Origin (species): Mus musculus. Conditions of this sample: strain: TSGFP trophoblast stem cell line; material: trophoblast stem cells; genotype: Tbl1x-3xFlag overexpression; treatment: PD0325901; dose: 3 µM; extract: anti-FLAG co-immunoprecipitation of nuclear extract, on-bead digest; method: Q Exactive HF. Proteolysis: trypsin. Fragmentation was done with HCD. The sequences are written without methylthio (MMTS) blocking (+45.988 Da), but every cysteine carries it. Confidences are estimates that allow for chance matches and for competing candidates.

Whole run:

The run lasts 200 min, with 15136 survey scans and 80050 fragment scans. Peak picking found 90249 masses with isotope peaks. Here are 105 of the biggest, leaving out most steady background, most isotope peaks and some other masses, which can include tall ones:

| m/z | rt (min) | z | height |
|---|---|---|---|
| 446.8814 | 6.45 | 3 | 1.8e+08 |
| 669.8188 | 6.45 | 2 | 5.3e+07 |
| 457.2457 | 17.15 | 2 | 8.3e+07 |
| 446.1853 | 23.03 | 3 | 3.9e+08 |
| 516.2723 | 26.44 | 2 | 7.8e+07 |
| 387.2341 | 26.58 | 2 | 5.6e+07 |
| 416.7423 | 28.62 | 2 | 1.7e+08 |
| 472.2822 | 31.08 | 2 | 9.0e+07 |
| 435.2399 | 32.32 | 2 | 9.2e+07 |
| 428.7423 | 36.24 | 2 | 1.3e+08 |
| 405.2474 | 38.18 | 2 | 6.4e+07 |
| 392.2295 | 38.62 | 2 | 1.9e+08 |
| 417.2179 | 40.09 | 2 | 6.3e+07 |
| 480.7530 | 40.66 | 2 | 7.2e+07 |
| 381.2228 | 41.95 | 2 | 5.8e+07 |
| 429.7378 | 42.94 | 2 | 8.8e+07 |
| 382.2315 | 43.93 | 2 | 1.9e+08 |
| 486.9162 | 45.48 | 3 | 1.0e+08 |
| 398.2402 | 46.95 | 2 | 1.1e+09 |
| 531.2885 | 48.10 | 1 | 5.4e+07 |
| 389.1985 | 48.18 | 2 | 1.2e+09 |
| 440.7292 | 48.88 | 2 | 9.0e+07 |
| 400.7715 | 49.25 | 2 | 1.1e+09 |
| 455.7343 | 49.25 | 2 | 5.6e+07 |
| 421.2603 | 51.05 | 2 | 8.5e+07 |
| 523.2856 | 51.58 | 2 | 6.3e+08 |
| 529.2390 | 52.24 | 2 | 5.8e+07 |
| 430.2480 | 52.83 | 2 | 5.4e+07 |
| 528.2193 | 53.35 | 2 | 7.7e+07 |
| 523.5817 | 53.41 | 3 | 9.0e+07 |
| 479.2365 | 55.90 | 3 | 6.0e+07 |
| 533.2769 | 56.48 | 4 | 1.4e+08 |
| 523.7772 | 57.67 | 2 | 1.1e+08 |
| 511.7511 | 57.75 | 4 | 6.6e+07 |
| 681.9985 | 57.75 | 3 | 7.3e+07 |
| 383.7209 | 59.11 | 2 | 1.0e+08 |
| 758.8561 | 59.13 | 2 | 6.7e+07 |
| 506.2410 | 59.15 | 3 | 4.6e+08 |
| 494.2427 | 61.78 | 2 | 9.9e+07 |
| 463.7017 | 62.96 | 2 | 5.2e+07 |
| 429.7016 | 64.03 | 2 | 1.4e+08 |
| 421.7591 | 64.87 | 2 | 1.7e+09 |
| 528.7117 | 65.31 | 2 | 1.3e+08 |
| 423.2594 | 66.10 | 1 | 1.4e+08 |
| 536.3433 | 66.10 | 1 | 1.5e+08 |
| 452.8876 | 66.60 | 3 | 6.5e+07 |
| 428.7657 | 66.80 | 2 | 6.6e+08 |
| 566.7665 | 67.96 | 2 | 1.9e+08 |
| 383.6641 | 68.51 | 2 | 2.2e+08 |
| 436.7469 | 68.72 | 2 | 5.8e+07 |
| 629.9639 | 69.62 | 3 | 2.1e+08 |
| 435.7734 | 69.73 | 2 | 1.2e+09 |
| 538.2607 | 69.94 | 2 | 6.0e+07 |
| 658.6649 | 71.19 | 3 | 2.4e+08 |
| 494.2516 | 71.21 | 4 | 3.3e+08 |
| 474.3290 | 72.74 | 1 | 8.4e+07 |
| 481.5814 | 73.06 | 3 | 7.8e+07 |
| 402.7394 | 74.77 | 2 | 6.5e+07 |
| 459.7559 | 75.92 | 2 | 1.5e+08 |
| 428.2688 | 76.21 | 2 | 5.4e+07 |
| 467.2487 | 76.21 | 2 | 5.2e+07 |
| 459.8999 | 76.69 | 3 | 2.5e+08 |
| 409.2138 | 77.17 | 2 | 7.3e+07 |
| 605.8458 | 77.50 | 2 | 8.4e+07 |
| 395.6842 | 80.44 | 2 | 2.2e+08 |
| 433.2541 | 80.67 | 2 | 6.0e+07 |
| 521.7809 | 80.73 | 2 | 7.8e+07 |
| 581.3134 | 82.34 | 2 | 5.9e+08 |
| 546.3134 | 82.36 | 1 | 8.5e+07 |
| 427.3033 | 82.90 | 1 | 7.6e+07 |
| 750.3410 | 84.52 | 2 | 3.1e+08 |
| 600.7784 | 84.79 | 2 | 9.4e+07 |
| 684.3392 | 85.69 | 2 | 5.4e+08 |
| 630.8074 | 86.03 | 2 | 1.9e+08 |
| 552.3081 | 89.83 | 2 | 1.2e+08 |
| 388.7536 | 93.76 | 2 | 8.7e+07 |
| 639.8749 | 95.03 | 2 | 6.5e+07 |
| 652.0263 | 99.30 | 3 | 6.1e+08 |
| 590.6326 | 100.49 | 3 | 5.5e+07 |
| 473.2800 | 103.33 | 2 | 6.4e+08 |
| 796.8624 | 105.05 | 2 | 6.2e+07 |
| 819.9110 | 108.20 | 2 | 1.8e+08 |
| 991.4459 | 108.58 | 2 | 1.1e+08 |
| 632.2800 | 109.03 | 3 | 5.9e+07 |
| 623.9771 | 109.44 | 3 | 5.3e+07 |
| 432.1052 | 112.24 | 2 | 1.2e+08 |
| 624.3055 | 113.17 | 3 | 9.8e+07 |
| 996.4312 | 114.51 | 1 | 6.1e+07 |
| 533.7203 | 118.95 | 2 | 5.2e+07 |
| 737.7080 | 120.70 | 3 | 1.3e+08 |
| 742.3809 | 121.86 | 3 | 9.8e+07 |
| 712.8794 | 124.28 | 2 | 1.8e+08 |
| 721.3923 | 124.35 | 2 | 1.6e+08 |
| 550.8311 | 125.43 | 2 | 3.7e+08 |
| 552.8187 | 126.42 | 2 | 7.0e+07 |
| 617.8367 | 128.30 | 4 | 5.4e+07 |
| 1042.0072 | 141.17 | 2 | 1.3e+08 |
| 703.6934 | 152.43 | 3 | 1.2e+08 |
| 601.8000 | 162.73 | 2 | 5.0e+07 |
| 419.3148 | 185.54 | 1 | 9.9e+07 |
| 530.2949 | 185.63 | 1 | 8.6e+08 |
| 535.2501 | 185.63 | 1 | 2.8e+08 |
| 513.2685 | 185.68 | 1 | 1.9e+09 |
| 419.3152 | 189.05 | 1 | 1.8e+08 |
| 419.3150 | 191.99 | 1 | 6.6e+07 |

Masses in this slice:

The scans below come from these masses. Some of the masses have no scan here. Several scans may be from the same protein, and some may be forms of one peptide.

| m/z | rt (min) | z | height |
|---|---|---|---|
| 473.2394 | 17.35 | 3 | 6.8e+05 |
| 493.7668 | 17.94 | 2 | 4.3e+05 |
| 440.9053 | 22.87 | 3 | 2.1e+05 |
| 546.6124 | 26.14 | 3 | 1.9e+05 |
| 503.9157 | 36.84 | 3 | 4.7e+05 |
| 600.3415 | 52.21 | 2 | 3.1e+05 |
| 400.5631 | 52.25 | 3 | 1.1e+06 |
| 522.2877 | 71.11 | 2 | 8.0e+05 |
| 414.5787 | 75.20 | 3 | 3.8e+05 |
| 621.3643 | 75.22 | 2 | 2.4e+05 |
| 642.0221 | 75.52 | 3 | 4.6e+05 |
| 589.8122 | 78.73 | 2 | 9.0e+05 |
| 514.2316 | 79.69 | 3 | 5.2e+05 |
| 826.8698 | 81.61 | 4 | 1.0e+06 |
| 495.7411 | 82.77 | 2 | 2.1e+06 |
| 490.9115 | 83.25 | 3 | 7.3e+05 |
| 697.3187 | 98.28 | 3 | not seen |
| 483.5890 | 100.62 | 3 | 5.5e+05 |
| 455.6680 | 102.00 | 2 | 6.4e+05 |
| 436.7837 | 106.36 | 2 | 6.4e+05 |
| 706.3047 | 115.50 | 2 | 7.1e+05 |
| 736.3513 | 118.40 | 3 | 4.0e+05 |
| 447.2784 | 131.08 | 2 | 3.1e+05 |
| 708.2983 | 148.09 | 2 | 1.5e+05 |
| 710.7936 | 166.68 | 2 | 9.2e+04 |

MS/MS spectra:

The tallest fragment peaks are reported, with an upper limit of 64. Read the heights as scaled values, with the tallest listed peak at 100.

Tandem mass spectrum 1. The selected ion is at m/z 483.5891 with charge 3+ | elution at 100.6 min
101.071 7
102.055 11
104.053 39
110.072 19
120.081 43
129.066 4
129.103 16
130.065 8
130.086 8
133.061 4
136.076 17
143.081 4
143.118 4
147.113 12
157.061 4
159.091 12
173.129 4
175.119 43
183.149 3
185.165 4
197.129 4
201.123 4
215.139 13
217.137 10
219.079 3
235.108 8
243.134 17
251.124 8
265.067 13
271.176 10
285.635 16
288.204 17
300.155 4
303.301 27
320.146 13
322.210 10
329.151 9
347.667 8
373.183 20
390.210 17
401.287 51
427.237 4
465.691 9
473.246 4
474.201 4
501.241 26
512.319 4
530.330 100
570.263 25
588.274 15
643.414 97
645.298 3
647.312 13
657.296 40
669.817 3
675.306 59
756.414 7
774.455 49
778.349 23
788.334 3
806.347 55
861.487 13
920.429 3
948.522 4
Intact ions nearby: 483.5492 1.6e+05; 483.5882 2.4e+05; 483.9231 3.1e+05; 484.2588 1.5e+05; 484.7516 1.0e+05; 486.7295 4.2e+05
Interpreted peaks: 101.071 = imm. Q, 102.055 = imm. E, 104.053 = imm. M, 175.119 = y1, 215.139 = internal LE-CO, 219.079 = internal SM, 243.134 = internal LE, 251.124 = b4^2, 271.176 = y2-NH3, 285.635 = b5-H2O^2, 288.204 = y2, 322.210 = y5^2, 329.151 = b6-H2O^2, 373.183 = b3, 401.287 = y3, 473.246 = a4, 501.241 = b4, 512.319 = y4-H2O, 530.330 = y4, 570.263 = b5-H2O, 588.274 = b5, 643.414 = y5, 647.312 = a6, 657.296 = b6-H2O, 675.306 = b6, 774.455 = y6, 778.349 = a7, 788.334 = b7-H2O, 806.347 = b7, 861.487 = y7, 948.522 = y8
Best hit: RSEQSSMLELLR
Conf.: 99%
From: Vacuolar protein sorting-associated protein 53 homolog (Vps53, Q8CCB4)

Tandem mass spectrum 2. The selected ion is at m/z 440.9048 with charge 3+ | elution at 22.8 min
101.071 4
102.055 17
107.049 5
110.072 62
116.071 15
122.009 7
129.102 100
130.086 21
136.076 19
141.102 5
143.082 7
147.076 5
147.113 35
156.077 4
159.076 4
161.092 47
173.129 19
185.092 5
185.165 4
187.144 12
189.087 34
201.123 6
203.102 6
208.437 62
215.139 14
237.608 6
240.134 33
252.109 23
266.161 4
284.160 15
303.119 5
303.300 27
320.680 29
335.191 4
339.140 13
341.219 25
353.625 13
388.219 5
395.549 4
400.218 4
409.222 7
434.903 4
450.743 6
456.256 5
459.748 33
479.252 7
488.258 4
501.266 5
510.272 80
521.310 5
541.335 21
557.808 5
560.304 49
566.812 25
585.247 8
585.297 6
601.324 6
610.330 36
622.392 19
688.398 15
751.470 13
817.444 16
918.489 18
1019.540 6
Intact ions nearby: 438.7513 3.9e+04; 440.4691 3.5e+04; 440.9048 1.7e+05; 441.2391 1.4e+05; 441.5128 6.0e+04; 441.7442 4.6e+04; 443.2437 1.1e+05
Interpreted peaks: 101.071 = imm. Q, 102.055 = imm. E, 116.071 = y2-NH3^2, 129.102 = y1-H2O, 130.086 = y1-NH3, 147.113 = y1, 161.092 = a2, 173.129 = internal SL-CO, 185.092 = internal TT-H2O, 187.144 = internal LT-CO, 189.087 = b2, 201.123 = internal SL, 203.102 = internal TT, 215.139 = internal LT, 284.160 = b3-H2O, 335.191 = y3, 400.218 = y7-H2O^2, 409.222 = y7^2, 434.903 = p-H2O^3, 450.743 = y8-H2O^2, 459.748 = y8^2, 501.266 = y9-H2O^2, 510.272 = y9^2, 557.808 = y10-H2O^2, 560.304 = y5, 566.812 = y10^2, 601.324 = y11-H2O^2, 610.330 = y11^2, 688.398 = y6, 817.444 = y7, 918.489 = y8, 1019.540 = y9
Best hit: TSLTTEKPQSTK
Conf.: 99%
From: ATPase family AAA domain-containing protein 5 (Atad5, Q4QY64)

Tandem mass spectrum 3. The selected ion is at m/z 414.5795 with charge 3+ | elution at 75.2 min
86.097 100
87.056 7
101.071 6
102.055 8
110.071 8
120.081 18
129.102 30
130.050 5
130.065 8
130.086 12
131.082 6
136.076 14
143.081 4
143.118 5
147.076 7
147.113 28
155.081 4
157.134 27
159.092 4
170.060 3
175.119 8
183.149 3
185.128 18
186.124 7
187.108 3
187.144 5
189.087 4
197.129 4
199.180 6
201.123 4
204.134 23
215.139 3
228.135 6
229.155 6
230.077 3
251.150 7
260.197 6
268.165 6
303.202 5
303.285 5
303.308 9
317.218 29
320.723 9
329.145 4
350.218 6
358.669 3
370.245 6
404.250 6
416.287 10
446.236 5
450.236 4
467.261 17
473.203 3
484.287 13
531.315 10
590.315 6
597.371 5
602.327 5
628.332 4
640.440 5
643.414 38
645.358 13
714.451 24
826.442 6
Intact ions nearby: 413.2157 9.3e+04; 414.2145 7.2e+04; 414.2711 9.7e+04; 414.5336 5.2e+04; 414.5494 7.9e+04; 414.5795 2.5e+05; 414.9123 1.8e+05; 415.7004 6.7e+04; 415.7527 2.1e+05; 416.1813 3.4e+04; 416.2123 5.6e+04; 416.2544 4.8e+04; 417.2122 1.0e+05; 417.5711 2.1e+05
Interpreted peaks: 86.097 = imm. L/I, 87.056 = imm. N, 101.071 = imm. Q, 129.102 = y1-H2O, 130.086 = y1-NH3, 147.113 = y1, 186.124 = y2-H2O, 187.108 = y2-NH3, 204.134 = y2, 228.135 = internal NL, 230.077 = internal ND, 317.218 = y3, 329.145 = internal NDV, 370.245 = b3, 416.287 = y4, 467.261 = b4-NH3, 484.287 = b4, 531.315 = y5, 597.371 = b5, 628.332 = y6-NH3, 645.358 = y6, 826.442 = b7
Best hit: KLQNLNDVLGK
Conf.: 99%
From: ATPase family AAA domain-containing protein 5 (Atad5, Q4QY64)

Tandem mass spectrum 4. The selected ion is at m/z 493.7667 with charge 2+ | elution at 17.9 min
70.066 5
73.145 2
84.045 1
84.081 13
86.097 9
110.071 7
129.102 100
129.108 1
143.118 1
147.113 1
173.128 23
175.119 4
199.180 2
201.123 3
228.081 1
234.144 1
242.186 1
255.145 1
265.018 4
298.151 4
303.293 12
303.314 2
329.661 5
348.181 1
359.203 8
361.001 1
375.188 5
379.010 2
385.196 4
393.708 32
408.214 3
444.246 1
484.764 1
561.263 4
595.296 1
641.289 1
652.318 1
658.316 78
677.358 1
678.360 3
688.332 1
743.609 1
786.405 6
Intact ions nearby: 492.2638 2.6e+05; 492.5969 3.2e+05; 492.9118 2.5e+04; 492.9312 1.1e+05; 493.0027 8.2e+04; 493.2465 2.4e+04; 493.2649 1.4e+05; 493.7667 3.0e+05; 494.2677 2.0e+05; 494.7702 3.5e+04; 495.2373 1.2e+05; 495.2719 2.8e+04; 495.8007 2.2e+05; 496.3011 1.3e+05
Interpreted peaks: 70.066 = imm. P, 84.081 = imm. K-NH3, 86.097 = imm. L/I, 173.128 = a2, 175.119 = y1, 201.123 = b2, 242.186 = internal IK, 255.145 = y2-NH3, 329.661 = y6^2, 359.203 = y3, 385.196 = y7-NH3^2, 393.708 = y7^2, 484.764 = p-H2O^2, 561.263 = y5, 641.289 = y6-NH3, 658.316 = y6, 786.405 = y7
Best hit: SIKPSDSPR
Conf.: 98%
From: Zinc finger protein 592 (Znf592, Q8BHZ4) (or a close relative)

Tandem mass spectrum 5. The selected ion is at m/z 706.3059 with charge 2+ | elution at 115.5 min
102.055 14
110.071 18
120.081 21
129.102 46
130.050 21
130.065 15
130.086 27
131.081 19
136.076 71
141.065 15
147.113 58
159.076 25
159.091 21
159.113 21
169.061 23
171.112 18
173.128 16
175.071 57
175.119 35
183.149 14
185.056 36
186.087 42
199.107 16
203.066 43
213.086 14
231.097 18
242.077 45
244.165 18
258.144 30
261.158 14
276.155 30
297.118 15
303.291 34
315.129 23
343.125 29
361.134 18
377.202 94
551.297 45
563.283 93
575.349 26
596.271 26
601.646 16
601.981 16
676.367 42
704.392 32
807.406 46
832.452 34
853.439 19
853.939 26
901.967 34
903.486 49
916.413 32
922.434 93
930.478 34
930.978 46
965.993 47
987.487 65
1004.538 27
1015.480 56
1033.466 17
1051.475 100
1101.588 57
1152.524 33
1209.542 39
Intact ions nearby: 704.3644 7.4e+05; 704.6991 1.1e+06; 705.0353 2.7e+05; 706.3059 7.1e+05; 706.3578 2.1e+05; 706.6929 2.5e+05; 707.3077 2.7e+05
Interpreted peaks: 102.055 = imm. E, 129.102 = y1-H2O, 130.086 = y1-NH3, 131.081 = internal GT-CO, 141.065 = internal GT-H2O, 147.113 = y1, 159.076 = internal GT, 159.091 = imm. W, 175.071 = a2, 185.056 = b2-H2O, 203.066 = b2, 213.086 = internal TE-H2O, 231.097 = internal TE, 242.077 = b3-H2O, 258.144 = y2-H2O, 276.155 = y2, 343.125 = b4-H2O, 361.134 = b4, 377.202 = y3, 563.283 = y4, 596.271 = y10-H2O^2, 676.367 = y5, 807.406 = y6, 922.434 = y7, 1033.466 = y8-H2O, 1051.475 = y8, 1152.524 = y9, 1209.542 = y10
Best hit: DSGTEDMLWTEK
Conf.: 99%
From: ATPase family AAA domain-containing protein 5 (Atad5, Q4QY64)

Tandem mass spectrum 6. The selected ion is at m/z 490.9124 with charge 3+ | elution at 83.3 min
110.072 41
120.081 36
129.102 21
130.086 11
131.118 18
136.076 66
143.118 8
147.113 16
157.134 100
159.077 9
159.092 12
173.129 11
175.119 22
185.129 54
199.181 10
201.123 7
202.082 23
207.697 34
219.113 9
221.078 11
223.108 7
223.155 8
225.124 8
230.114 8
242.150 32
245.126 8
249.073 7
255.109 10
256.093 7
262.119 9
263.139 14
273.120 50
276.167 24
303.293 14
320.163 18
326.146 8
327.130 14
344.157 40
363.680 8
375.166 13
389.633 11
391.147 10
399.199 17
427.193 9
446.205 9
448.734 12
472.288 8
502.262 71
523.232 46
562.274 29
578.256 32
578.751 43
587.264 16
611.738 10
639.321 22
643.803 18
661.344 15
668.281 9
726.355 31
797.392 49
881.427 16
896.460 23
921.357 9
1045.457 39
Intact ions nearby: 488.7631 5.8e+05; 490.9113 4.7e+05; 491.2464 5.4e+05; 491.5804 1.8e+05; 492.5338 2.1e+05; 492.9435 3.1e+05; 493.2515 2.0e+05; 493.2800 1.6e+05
Interpreted peaks: 110.072 = imm. H, 157.134 = a2, 159.077 = internal AS, 175.119 = y1, 185.129 = b2, 221.078 = internal CV-CO, 242.150 = internal LQ, 249.073 = internal CV, 276.167 = y2, 320.163 = y5^2, 363.680 = y6^2, 391.147 = internal LQC, 399.199 = y7^2, 448.734 = y8^2, 502.262 = y4, 523.232 = y9^2, 578.256 = y10-H2O^2, 578.751 = y10-NH3^2, 587.264 = y10^2, 639.321 = y5, 643.803 = y11^2, 726.355 = y6, 797.392 = y7, 896.460 = y8, 1045.457 = y9
Best hit: ALLQCVASHPETR
Conf.: 99%
From: CCR4-NOT transcription complex subunit 9 (Cnot9, Q9JKY0)

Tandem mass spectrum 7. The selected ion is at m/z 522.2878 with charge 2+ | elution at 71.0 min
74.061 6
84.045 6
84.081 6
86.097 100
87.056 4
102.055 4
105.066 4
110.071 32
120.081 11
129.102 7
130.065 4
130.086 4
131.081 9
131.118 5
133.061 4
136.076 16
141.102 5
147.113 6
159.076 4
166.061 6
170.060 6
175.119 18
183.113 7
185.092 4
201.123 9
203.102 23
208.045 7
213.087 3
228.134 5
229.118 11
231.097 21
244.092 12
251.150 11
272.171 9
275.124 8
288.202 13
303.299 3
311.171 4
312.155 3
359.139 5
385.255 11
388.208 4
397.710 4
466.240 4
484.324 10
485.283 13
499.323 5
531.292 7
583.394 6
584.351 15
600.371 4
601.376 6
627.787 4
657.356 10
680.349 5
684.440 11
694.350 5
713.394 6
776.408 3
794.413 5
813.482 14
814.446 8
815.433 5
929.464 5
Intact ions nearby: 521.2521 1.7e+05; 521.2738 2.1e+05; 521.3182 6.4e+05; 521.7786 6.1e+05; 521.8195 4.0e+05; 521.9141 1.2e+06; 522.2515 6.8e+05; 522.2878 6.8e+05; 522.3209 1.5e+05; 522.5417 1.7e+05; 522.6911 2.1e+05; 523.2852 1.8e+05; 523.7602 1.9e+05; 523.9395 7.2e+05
Interpreted peaks: 74.061 = a1, 84.045 = imm. E-H2O, 86.097 = imm. L/I, 102.055 = imm. E, 175.119 = y1, 203.102 = a2, 213.087 = b2-H2O, 231.097 = b2, 288.202 = y2, 385.255 = y3, 484.324 = y4, 583.394 = y5, 684.440 = y6, 813.482 = y7
Best hit: TEETVVPLR
Conf.: 99%
From: ATPase family AAA domain-containing protein 5 (Atad5, Q4QY64)

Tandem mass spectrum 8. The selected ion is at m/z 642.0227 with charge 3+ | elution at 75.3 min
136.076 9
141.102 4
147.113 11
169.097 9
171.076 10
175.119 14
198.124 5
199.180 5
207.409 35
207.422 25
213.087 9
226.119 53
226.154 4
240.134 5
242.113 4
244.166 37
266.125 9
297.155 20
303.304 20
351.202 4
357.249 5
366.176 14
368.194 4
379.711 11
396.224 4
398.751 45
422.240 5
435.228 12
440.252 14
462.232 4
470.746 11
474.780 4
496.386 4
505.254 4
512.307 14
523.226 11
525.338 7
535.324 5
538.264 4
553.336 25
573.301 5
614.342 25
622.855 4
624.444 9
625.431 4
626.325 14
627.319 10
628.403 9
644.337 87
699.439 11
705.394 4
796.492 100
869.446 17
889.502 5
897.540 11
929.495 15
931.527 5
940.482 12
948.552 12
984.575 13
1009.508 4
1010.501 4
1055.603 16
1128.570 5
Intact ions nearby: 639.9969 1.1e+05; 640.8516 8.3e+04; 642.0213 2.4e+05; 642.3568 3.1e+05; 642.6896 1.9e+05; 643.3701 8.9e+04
Interpreted peaks: 141.102 = internal AP-CO, 147.113 = y1, 169.097 = internal AP, 198.124 = internal PQ-CO, 226.119 = internal PQ, 226.154 = y2-H2O, 240.134 = b2-NH3, 244.166 = y2, 297.155 = internal APQ, 357.249 = y3, 368.194 = b3-NH3, 398.751 = y8^2, 435.228 = b8^2, 440.252 = internal PAASL, 462.232 = b9-NH3^2, 470.746 = b9^2, 505.254 = b10-H2O^2, 553.336 = internal PAASLL, 573.301 = b5, 626.325 = b6-H2O, 628.403 = y6, 644.337 = b6, 699.439 = y7, 796.492 = y8, 869.446 = b8, 897.540 = y9, 940.482 = b9, 984.575 = y10, 1009.508 = b10-H2O, 1055.603 = y11, 1128.570 = b11
Best hit: KQQSTAPQASTPAASLLPK
Conf.: 99%
From: Zinc finger protein 592 (Znf592, Q8BHZ4)

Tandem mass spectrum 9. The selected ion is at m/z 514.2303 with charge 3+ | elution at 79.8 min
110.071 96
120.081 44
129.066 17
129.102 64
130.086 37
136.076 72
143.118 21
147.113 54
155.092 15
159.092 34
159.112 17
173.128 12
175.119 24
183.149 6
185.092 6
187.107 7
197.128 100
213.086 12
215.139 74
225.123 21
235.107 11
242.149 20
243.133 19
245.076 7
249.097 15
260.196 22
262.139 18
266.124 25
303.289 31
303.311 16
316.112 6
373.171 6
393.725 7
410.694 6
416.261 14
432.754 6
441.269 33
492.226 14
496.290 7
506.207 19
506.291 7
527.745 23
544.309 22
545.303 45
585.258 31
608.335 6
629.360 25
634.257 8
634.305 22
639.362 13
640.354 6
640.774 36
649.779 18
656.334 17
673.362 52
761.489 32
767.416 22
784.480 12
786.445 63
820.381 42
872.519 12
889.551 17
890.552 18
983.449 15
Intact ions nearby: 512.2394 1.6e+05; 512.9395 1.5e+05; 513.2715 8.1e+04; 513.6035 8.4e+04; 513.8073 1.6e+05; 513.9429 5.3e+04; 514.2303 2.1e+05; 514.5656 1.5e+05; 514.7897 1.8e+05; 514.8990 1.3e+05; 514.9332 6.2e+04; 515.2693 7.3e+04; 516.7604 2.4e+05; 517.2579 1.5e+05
Interpreted peaks: 129.102 = y1-H2O, 130.086 = y1-NH3, 136.076 = imm. Y, 147.113 = y1, 159.092 = imm. W, 215.139 = a2, 225.123 = b2-H2O, 243.133 = b2, 262.139 = y2, 316.112 = internal EDA, 373.171 = y3-H2O, 410.694 = y6^2, 492.226 = y7^2, 506.207 = y4, 527.745 = y8^2, 585.258 = y9^2, 634.305 = y5, 640.774 = y10-H2O^2, 649.779 = y10^2, 820.381 = y6, 983.449 = y7
Best hit: ELEDAYWKDEDK
Conf.: 99%
From: Coiled-coil domain-containing protein 124 (Ccdc124, Q9D8X2)

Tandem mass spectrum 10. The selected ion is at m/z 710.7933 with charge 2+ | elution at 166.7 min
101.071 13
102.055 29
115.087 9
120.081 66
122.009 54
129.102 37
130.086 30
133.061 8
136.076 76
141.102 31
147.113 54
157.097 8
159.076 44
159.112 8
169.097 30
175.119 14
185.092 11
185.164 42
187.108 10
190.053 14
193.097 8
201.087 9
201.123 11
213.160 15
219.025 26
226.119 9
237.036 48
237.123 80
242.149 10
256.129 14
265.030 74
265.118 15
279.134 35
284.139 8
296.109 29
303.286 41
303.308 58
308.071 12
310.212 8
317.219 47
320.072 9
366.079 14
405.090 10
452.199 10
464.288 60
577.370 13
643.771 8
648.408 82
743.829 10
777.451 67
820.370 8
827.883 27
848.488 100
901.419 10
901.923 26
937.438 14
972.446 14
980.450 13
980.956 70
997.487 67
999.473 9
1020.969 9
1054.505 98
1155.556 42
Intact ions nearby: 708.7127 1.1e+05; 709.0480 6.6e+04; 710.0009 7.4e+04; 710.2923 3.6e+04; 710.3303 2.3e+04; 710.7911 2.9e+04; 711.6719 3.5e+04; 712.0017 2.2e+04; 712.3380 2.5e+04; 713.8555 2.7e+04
Interpreted peaks: 102.055 = imm. E, 120.081 = imm. F, 122.009 = a1, 129.102 = y1-H2O, 130.086 = y1-NH3, 147.113 = y1, 159.076 = internal TG, 201.087 = internal AE, 237.036 = a2, 265.030 = b2, 308.071 = internal TGC, 317.219 = y3, 366.079 = b3, 405.090 = b4-H2O, 464.288 = y4, 577.370 = y5, 648.408 = y6, 777.451 = y7, 848.488 = y8, 980.450 = y9-NH3, 997.487 = y9, 1054.505 = y10, 1155.556 = y11
Best hit: CDTGCAEALFGLK via the M+1 peak
Conf.: 99%
From: ATPase family AAA domain-containing protein 5 (Atad5, Q4QY64)

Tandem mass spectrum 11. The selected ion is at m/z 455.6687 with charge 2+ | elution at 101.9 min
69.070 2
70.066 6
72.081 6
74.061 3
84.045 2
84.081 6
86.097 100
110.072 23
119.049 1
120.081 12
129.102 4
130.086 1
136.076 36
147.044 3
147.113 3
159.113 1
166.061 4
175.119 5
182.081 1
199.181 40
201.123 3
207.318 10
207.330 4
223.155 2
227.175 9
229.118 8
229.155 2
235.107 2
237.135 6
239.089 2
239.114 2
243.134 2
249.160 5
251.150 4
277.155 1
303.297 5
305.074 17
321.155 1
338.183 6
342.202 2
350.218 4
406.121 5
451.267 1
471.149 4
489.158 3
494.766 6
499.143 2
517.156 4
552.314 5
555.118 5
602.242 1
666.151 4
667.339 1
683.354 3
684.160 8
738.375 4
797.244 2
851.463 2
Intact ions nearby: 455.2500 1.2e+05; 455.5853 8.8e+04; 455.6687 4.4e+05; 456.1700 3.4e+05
Interpreted peaks: 74.061 = imm. T, 84.045 = imm. E-H2O, 86.097 = imm. L/I, 110.072 = imm. H, 199.181 = a2, 227.175 = b2, 239.114 = internal TH, 243.134 = internal IE, 305.074 = y2, 406.121 = y3, 517.156 = internal ECTH, 555.118 = y4, 666.151 = y5-H2O, 684.160 = y5, 797.244 = y6
Best hit: IIECTHC
Conf.: 98%
From: Protein BUD31 homolog (Bud31, Q6PGH1)

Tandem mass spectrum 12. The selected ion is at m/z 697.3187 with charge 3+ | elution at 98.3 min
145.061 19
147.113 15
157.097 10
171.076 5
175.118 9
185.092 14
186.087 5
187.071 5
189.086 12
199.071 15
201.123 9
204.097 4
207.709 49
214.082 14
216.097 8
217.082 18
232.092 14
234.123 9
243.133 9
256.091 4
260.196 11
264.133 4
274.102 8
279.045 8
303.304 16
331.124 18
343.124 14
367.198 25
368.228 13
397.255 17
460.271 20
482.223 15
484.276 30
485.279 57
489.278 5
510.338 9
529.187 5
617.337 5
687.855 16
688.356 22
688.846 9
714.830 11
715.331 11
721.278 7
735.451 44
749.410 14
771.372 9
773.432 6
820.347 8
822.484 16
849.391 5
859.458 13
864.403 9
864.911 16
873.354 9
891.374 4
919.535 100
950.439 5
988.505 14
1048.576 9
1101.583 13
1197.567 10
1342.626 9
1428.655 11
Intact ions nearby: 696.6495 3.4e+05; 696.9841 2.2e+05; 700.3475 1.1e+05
Interpreted peaks: 145.061 = b2, 147.113 = y1, 157.097 = internal PS-CO, 185.092 = internal PS, 187.071 = internal EG, 189.086 = internal SE-CO, 199.071 = internal SE-H2O, 201.123 = internal LS, 204.097 = a3, 214.082 = b3-H2O, 217.082 = internal SE, 232.092 = b3, 243.133 = internal EL, 256.091 = internal GSE-H2O, 260.196 = y2, 274.102 = internal GSE, 279.045 = internal CE, 331.124 = internal GSEG, 343.124 = b4-H2O, 368.228 = y6^2, 397.255 = y3, 460.271 = y8^2, 510.338 = y4, 529.187 = b6-H2O, 714.830 = y13^2, 715.331 = y13^2 iso1, 735.451 = y6, 771.372 = y14^2, 822.484 = y7, 864.403 = y16^2, 864.911 = y16^2 iso1, 873.354 = b10-H2O, 891.374 = b10, 919.535 = y8, 1048.576 = y9, 1197.567 = y10, 1428.655 = y13
Best hit: SGSEGELSGSCEPSPQLHLK via the M+2 peak
Conf.: 99%
From: ATPase family AAA domain-containing protein 5 (Atad5, Q4QY64)

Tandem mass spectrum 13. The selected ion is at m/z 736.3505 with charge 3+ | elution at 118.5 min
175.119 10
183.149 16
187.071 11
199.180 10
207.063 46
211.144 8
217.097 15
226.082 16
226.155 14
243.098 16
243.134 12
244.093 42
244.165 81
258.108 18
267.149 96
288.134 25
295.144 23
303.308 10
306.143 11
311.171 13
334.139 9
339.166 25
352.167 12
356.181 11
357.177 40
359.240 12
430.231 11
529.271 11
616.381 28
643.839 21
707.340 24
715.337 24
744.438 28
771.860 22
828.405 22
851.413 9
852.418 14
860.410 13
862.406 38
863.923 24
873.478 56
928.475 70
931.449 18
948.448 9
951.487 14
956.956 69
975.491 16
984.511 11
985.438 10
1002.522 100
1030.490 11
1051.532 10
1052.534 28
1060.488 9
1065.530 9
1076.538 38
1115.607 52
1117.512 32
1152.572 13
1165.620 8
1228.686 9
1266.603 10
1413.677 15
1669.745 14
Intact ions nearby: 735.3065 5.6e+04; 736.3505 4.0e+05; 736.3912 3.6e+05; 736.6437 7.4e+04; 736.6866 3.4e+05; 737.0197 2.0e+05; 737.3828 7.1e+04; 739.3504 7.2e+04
Interpreted peaks: 226.155 = y2-H2O, 244.165 = y2, 258.108 = internal GEA, 267.149 = a2, 295.144 = b2, 334.139 = internal FGE, 352.167 = b3, 356.181 = y3-NH3, 430.231 = y4, 707.340 = y13^2, 771.860 = y14^2, 828.405 = y15^2, 863.923 = y16^2, 928.475 = y9, 948.448 = y18-NH3^2, 956.956 = y18^2, 1030.490 = y19^2, 1065.530 = y10, 1152.572 = y11, 1266.603 = y12, 1413.677 = y13
Best hit: FFGEALEFNSHPSNSIGEPK
Conf.: 99%
From: Zinc finger protein 592 (Znf592, Q8BHZ4)

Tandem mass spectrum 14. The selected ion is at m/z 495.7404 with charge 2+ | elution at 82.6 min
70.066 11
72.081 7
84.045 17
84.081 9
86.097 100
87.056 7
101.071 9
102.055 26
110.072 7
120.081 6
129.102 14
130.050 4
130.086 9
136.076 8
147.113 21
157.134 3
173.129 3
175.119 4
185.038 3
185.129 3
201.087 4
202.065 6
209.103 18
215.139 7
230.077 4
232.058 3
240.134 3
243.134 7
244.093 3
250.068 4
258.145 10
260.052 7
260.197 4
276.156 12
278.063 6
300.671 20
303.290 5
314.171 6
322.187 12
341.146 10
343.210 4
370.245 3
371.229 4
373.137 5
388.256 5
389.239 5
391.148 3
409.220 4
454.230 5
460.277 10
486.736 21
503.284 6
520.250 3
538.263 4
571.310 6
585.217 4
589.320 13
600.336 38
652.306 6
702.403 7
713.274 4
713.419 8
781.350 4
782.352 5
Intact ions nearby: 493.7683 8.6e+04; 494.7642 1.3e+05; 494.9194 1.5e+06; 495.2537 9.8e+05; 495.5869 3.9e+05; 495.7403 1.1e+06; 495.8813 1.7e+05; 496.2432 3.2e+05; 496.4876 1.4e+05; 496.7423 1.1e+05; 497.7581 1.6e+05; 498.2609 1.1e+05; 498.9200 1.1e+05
Interpreted peaks: 70.066 = imm. P, 84.045 = imm. Q-NH3, 84.081 = imm. K-NH3, 86.097 = imm. L/I, 101.071 = a1, 129.102 = y1-H2O, 130.086 = y1-NH3, 147.113 = y1, 244.093 = internal DQ, 250.068 = a2, 260.052 = b2-H2O, 260.197 = y2, 278.063 = b2, 300.671 = y5^2, 341.146 = internal PDQ, 370.245 = y3-H2O, 371.229 = y3-NH3, 373.137 = b3-H2O, 388.256 = y3, 391.148 = b3, 454.230 = internal LPDQ, 486.736 = p-H2O^2, 503.284 = y4, 585.217 = b5-H2O, 600.336 = y5, 713.274 = b6-H2O, 713.419 = y6
Best hit: QCLPDQLK
Conf.: 99%
From: CCR4-NOT transcription complex subunit 9 (Cnot9, Q9JKY0)
Further peaks fit a co-eluting peptide: AHLSENELEALEK, charge 3, m/z 494.92; its peaks: 209.103 = b2, 276.156 = y2, 322.187 = b3, 389.239 = y3, 409.220 = b4, 460.277 = y4, 538.263 = b5, 589.320 = y5, 652.306 = b6, 702.403 = y6, 781.350 = b7

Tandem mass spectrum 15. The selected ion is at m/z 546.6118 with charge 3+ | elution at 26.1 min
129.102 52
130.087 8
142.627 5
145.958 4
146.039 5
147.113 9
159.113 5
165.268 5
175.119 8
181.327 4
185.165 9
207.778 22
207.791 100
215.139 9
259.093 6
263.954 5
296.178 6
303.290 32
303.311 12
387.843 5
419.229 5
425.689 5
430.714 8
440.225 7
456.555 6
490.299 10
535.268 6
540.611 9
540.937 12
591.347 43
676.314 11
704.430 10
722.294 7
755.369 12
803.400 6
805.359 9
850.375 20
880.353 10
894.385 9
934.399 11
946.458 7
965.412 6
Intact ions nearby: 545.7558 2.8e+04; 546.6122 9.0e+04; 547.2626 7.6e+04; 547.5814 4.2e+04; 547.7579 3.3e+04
Interpreted peaks: 129.102 = y1-H2O, 130.087 = y1-NH3, 147.113 = y1, 296.178 = y5^2, 490.299 = y4, 540.611 = p-H2O^3, 540.937 = p-NH3^3, 591.347 = y5, 676.314 = b6, 704.430 = y6, 755.369 = y13^2, 805.359 = b7, 934.399 = b8
Best hit: KSETTEEELTSQKK
Conf.: 99%
From: ATPase family AAA domain-containing protein 5 (Atad5, Q4QY64)

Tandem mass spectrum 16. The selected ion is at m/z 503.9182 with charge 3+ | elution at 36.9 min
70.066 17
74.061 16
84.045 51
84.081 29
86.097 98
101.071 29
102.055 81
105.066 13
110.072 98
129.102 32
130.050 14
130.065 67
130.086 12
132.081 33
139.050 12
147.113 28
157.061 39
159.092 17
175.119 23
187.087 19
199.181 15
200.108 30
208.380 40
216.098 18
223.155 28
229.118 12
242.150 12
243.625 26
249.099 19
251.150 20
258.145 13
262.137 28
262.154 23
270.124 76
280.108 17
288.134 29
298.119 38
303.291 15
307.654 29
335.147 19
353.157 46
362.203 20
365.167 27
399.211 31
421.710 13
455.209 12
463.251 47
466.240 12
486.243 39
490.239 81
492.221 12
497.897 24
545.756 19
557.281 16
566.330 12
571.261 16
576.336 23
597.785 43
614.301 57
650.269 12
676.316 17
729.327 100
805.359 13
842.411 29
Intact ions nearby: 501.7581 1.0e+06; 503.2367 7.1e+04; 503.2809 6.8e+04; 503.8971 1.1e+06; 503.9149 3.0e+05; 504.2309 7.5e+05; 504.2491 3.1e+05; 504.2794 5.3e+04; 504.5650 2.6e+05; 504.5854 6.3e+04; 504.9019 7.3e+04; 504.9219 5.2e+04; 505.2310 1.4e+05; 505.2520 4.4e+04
Relative to scan 15, this peptide measures about 128.08 Da lighter. Recurring here: scan 15's b6, b7 and y1. Shifted by that mass: that scan's y6 to 576.336 (y5 here).
Interpreted peaks: 74.061 = y1^2, 84.045 = imm. E-H2O, 84.081 = imm. K-NH3, 86.097 = imm. L/I, 101.071 = imm. Q, 102.055 = imm. E, 129.102 = y1-H2O, 130.086 = y1-NH3, 147.113 = y1, 258.145 = y2-NH3, 362.203 = y3, 463.251 = y4, 576.336 = y5, 676.316 = b6, 805.359 = b7
Best hit: KSETTEEELTSQK
Conf.: 90%
From: ATPase family AAA domain-containing protein 5 (Atad5, Q4QY64)

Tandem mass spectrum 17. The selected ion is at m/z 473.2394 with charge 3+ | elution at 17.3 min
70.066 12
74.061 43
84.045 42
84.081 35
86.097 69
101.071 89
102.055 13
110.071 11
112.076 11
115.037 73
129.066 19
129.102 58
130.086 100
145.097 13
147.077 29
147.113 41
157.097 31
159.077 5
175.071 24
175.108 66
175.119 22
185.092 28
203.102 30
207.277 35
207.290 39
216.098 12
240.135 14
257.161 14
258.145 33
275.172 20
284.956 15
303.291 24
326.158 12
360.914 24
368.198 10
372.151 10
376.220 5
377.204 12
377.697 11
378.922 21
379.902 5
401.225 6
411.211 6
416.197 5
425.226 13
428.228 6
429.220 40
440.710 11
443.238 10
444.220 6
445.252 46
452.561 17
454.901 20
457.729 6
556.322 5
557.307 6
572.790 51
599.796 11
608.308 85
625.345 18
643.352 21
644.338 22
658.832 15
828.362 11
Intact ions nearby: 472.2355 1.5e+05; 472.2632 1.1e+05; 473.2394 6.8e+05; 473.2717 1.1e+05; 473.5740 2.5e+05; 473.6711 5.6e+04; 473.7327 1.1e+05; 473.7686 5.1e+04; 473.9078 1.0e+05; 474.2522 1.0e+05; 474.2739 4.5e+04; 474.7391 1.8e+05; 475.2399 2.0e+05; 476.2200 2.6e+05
Interpreted peaks: 74.061 = y1^2, 84.045 = imm. E-H2O, 84.081 = imm. K-NH3, 86.097 = imm. L/I, 101.071 = imm. Q, 102.055 = imm. E, 129.102 = y1-H2O, 130.086 = y1-NH3, 147.113 = y1, 175.108 = a2, 185.092 = b2-H2O, 203.102 = b2, 257.161 = y2-H2O, 258.145 = y2-NH3, 275.172 = y2, 572.790 = y10^2, 599.796 = y11-NH3^2, 608.308 = y11^2, 658.832 = y12^2
Best hit: TTAGGNREENIQK
Conf.: 90%
From: ATPase family AAA domain-containing protein 5 (Atad5, Q4QY64)

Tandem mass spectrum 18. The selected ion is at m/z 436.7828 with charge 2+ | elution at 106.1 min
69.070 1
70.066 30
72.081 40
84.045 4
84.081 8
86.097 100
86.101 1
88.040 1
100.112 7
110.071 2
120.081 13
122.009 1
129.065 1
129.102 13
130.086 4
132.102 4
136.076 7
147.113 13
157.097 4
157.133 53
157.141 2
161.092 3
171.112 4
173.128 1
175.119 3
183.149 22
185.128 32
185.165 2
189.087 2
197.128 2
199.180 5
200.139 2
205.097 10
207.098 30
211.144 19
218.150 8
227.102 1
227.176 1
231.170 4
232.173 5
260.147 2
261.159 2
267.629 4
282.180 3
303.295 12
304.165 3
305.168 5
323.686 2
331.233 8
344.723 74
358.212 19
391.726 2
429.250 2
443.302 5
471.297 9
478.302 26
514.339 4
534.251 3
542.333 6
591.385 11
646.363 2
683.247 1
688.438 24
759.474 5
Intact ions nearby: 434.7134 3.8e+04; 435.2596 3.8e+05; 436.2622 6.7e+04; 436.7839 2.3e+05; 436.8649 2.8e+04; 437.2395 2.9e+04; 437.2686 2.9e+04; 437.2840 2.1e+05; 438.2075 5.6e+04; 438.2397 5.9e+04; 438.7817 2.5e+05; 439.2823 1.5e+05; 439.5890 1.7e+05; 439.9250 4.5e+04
Interpreted peaks: 70.066 = imm. P, 84.081 = imm. K-NH3, 86.097 = imm. L/I, 120.081 = imm. F, 129.102 = y1-H2O, 130.086 = y1-NH3, 147.113 = y1, 157.133 = a2, 183.149 = internal PL-CO, 185.128 = b2, 200.139 = y2-H2O, 211.144 = internal PL, 218.150 = y2, 261.159 = internal LF, 282.180 = b3, 331.233 = y3, 344.723 = y6^2, 358.212 = internal PLF, 429.250 = internal APLF, 471.297 = internal PLFL, 478.302 = y4, 514.339 = a5, 542.333 = b5, 591.385 = y5, 688.438 = y6, 759.474 = y7
Best hit: IAPLFLAK
Conf.: 99%
From: ATPase family AAA domain-containing protein 5 (Atad5, Q4QY64)

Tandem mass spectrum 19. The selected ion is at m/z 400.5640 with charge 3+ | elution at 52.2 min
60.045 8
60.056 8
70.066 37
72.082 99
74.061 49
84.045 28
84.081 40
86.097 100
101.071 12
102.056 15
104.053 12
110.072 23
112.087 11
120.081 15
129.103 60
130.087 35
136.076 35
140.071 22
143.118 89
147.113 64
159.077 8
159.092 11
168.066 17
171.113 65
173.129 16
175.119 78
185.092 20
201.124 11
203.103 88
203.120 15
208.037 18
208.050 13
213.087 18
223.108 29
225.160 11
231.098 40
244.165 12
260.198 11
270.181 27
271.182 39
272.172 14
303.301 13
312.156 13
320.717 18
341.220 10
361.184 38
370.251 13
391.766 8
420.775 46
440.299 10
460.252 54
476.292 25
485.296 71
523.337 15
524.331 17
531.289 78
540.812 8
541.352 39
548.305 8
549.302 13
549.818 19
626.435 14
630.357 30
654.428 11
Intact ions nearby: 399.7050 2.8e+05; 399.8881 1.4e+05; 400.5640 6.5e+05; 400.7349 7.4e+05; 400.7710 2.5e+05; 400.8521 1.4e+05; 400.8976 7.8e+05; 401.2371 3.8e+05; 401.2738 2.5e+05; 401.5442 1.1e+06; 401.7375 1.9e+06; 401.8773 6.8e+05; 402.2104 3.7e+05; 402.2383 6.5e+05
Compared with scan 7, this peptide measures about 156.11 Da heavier. Recurring here: scan 7's b2 and y1. Shifted by that mass: that scan's y3 to 541.352 (y4 here).
Interpreted peaks: 70.066 = imm. P, 72.082 = imm. V, 74.061 = a1, 84.045 = imm. E-H2O, 86.097 = imm. L/I, 102.056 = imm. E, 112.087 = imm. R-NH3, 173.129 = internal TV-CO, 175.119 = y1, 201.124 = internal TV, 203.103 = a2, 213.087 = b2-H2O, 231.098 = b2, 271.182 = y4^2, 320.717 = y5^2, 370.251 = y6^2, 420.775 = y7^2, 476.292 = y8-H2O^2, 485.296 = y8^2, 524.331 = y4-NH3, 540.812 = y9-H2O^2, 541.352 = y4, 549.818 = y9^2
Best hit: TEETVVPLRR
Conf.: 99%
From: ATPase family AAA domain-containing protein 5 (Atad5, Q4QY64)
Further peaks fit a co-eluting peptide: GLVAVGER, charge 2, m/z 400.73; its peaks: 171.113 = b2, 270.181 = b3, 341.220 = b4, 361.184 = y3, 460.252 = y4, 531.289 = y5, 630.357 = y6

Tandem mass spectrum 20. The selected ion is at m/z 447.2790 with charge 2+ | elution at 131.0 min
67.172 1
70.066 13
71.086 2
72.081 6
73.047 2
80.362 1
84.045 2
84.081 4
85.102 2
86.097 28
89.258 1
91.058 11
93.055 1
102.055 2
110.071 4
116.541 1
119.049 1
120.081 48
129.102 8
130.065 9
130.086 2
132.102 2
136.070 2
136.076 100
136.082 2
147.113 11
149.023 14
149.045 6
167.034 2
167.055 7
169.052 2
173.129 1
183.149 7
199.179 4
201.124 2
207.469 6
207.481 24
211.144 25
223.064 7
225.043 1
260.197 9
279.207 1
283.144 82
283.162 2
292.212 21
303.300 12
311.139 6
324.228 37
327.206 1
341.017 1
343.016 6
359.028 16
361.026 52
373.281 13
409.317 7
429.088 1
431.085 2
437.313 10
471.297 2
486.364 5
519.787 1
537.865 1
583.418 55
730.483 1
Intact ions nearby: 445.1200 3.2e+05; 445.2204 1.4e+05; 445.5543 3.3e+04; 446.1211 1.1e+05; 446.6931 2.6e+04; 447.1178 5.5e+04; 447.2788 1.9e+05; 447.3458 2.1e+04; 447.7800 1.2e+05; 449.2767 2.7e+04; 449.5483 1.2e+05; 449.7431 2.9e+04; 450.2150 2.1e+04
Interpreted peaks: 70.066 = imm. P, 84.081 = imm. K-NH3, 86.097 = imm. L/I, 120.081 = imm. F, 129.102 = y1-H2O, 130.086 = y1-NH3, 136.076 = imm. Y, 147.113 = y1, 183.149 = internal PL-CO, 211.144 = internal PL, 260.197 = y2, 283.144 = a2, 292.212 = y5^2, 311.139 = b2, 324.228 = internal PLL, 373.281 = y3, 437.313 = internal PLLL, 471.297 = internal FPLL, 486.364 = y4, 583.418 = y5, 730.483 = y6
Best hit: YFPLLLK
Conf.: 99%
From: ATPase family AAA domain-containing protein 5 (Atad5, Q4QY64)

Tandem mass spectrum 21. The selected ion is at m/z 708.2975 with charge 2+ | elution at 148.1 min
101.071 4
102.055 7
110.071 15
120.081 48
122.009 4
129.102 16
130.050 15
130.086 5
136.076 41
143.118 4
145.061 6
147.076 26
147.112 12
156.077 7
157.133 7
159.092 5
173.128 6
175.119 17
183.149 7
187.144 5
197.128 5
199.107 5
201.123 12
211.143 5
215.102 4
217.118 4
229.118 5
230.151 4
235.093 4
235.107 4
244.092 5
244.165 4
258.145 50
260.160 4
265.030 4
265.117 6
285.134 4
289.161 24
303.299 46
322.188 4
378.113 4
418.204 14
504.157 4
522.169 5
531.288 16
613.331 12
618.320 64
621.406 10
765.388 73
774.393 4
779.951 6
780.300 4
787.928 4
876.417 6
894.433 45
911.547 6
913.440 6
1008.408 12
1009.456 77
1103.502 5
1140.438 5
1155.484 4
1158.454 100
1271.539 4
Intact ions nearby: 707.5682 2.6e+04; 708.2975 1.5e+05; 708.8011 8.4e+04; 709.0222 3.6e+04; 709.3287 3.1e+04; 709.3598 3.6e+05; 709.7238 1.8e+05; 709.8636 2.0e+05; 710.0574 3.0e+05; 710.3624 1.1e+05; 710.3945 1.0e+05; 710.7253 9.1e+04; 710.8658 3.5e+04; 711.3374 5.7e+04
Interpreted peaks: 102.055 = imm. E, 120.081 = imm. F, 145.061 = b2, 173.128 = internal SL-CO, 175.119 = y1, 201.123 = internal SL, 230.151 = a3, 235.107 = internal FS, 244.092 = internal EN, 258.145 = b3, 265.030 = internal CD, 289.161 = y2, 378.113 = internal LCD, 418.204 = y3, 504.157 = b5-H2O, 522.169 = b5, 531.288 = y4, 618.320 = y5, 765.388 = y6, 876.417 = y7-H2O, 894.433 = y7, 1009.456 = y8, 1140.438 = y9-H2O, 1158.454 = y9, 1271.539 = y10
Best hit: SGLCDEFSLENR
Conf.: 99%
From: ATPase family AAA domain-containing protein 5 (Atad5, Q4QY64)

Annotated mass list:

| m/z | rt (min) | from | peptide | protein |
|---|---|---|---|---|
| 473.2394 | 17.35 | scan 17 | TTAGGNREENIQK | Atad5 |
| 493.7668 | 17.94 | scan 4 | SIKPSDSPR | Znf592 (or a close relative) |
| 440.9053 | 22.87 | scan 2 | TSLTTEKPQSTK | Atad5 |
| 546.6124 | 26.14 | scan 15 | KSETTEEELTSQKK | Atad5 |
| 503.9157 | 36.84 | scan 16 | KSETTEEELTSQK | Atad5 |
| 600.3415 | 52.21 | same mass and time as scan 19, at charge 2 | TEETVVPLRR | Atad5 |
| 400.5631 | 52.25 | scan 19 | TEETVVPLRR | Atad5 |
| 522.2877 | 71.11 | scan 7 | TEETVVPLR | Atad5 |
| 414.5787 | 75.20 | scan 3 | KLQNLNDVLGK | Atad5 |
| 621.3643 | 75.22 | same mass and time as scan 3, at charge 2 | KLQNLNDVLGK | Atad5 |
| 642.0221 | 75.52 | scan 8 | KQQSTAPQASTPAASLLPK | Znf592 |
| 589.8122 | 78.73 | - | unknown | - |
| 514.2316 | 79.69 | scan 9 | ELEDAYWKDEDK | Ccdc124 |
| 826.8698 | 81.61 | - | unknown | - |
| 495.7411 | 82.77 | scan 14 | QCLPDQLK | Cnot9 |
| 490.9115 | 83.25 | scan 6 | ALLQCVASHPETR | Cnot9 |
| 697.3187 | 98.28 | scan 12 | SGSEGELSGSCEPSPQLHLK via the M+2 peak | Atad5 |
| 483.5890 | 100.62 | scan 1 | RSEQSSMLELLR | Vps53 |
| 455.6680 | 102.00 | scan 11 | IIECTHC | Bud31 |
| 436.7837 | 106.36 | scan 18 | IAPLFLAK | Atad5 |
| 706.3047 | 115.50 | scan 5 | DSGTEDMLWTEK | Atad5 |
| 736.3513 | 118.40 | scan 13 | FFGEALEFNSHPSNSIGEPK | Znf592 |
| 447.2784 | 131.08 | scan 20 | YFPLLLK | Atad5 |
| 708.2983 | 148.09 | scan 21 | SGLCDEFSLENR | Atad5 |
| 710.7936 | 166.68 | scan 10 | CDTGCAEALFGLK via the M+1 peak | Atad5 |

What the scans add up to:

- Scans 2, 3, 5, 7, 10, 12, 15, 16, 17, 18, 19, 20 and 21: 13 peptides of ATPase family AAA domain-containing protein 5 (Atad5, Q4QY64). These scans cover residues 69-80, 298-317, 482-494, 663-676, 705-714, 753-763, 778-785, 946-952, 1031-1042, 1441-1453 and 1668-1679 of its 1826 residues.
- Scans 4, 8 and 13: 3 peptides of Zinc finger protein 592 (Znf592, Q8BHZ4). These scans cover residues 235-254, 340-348 and 483-501 of its 1262 residues. 1 of the peptides could also come from a close relative.
- Scans 6 and 14: 2 peptides of CCR4-NOT transcription complex subunit 9 (Cnot9, Q9JKY0). These scans cover residues 95-107 and 251-258 of its 299 residues.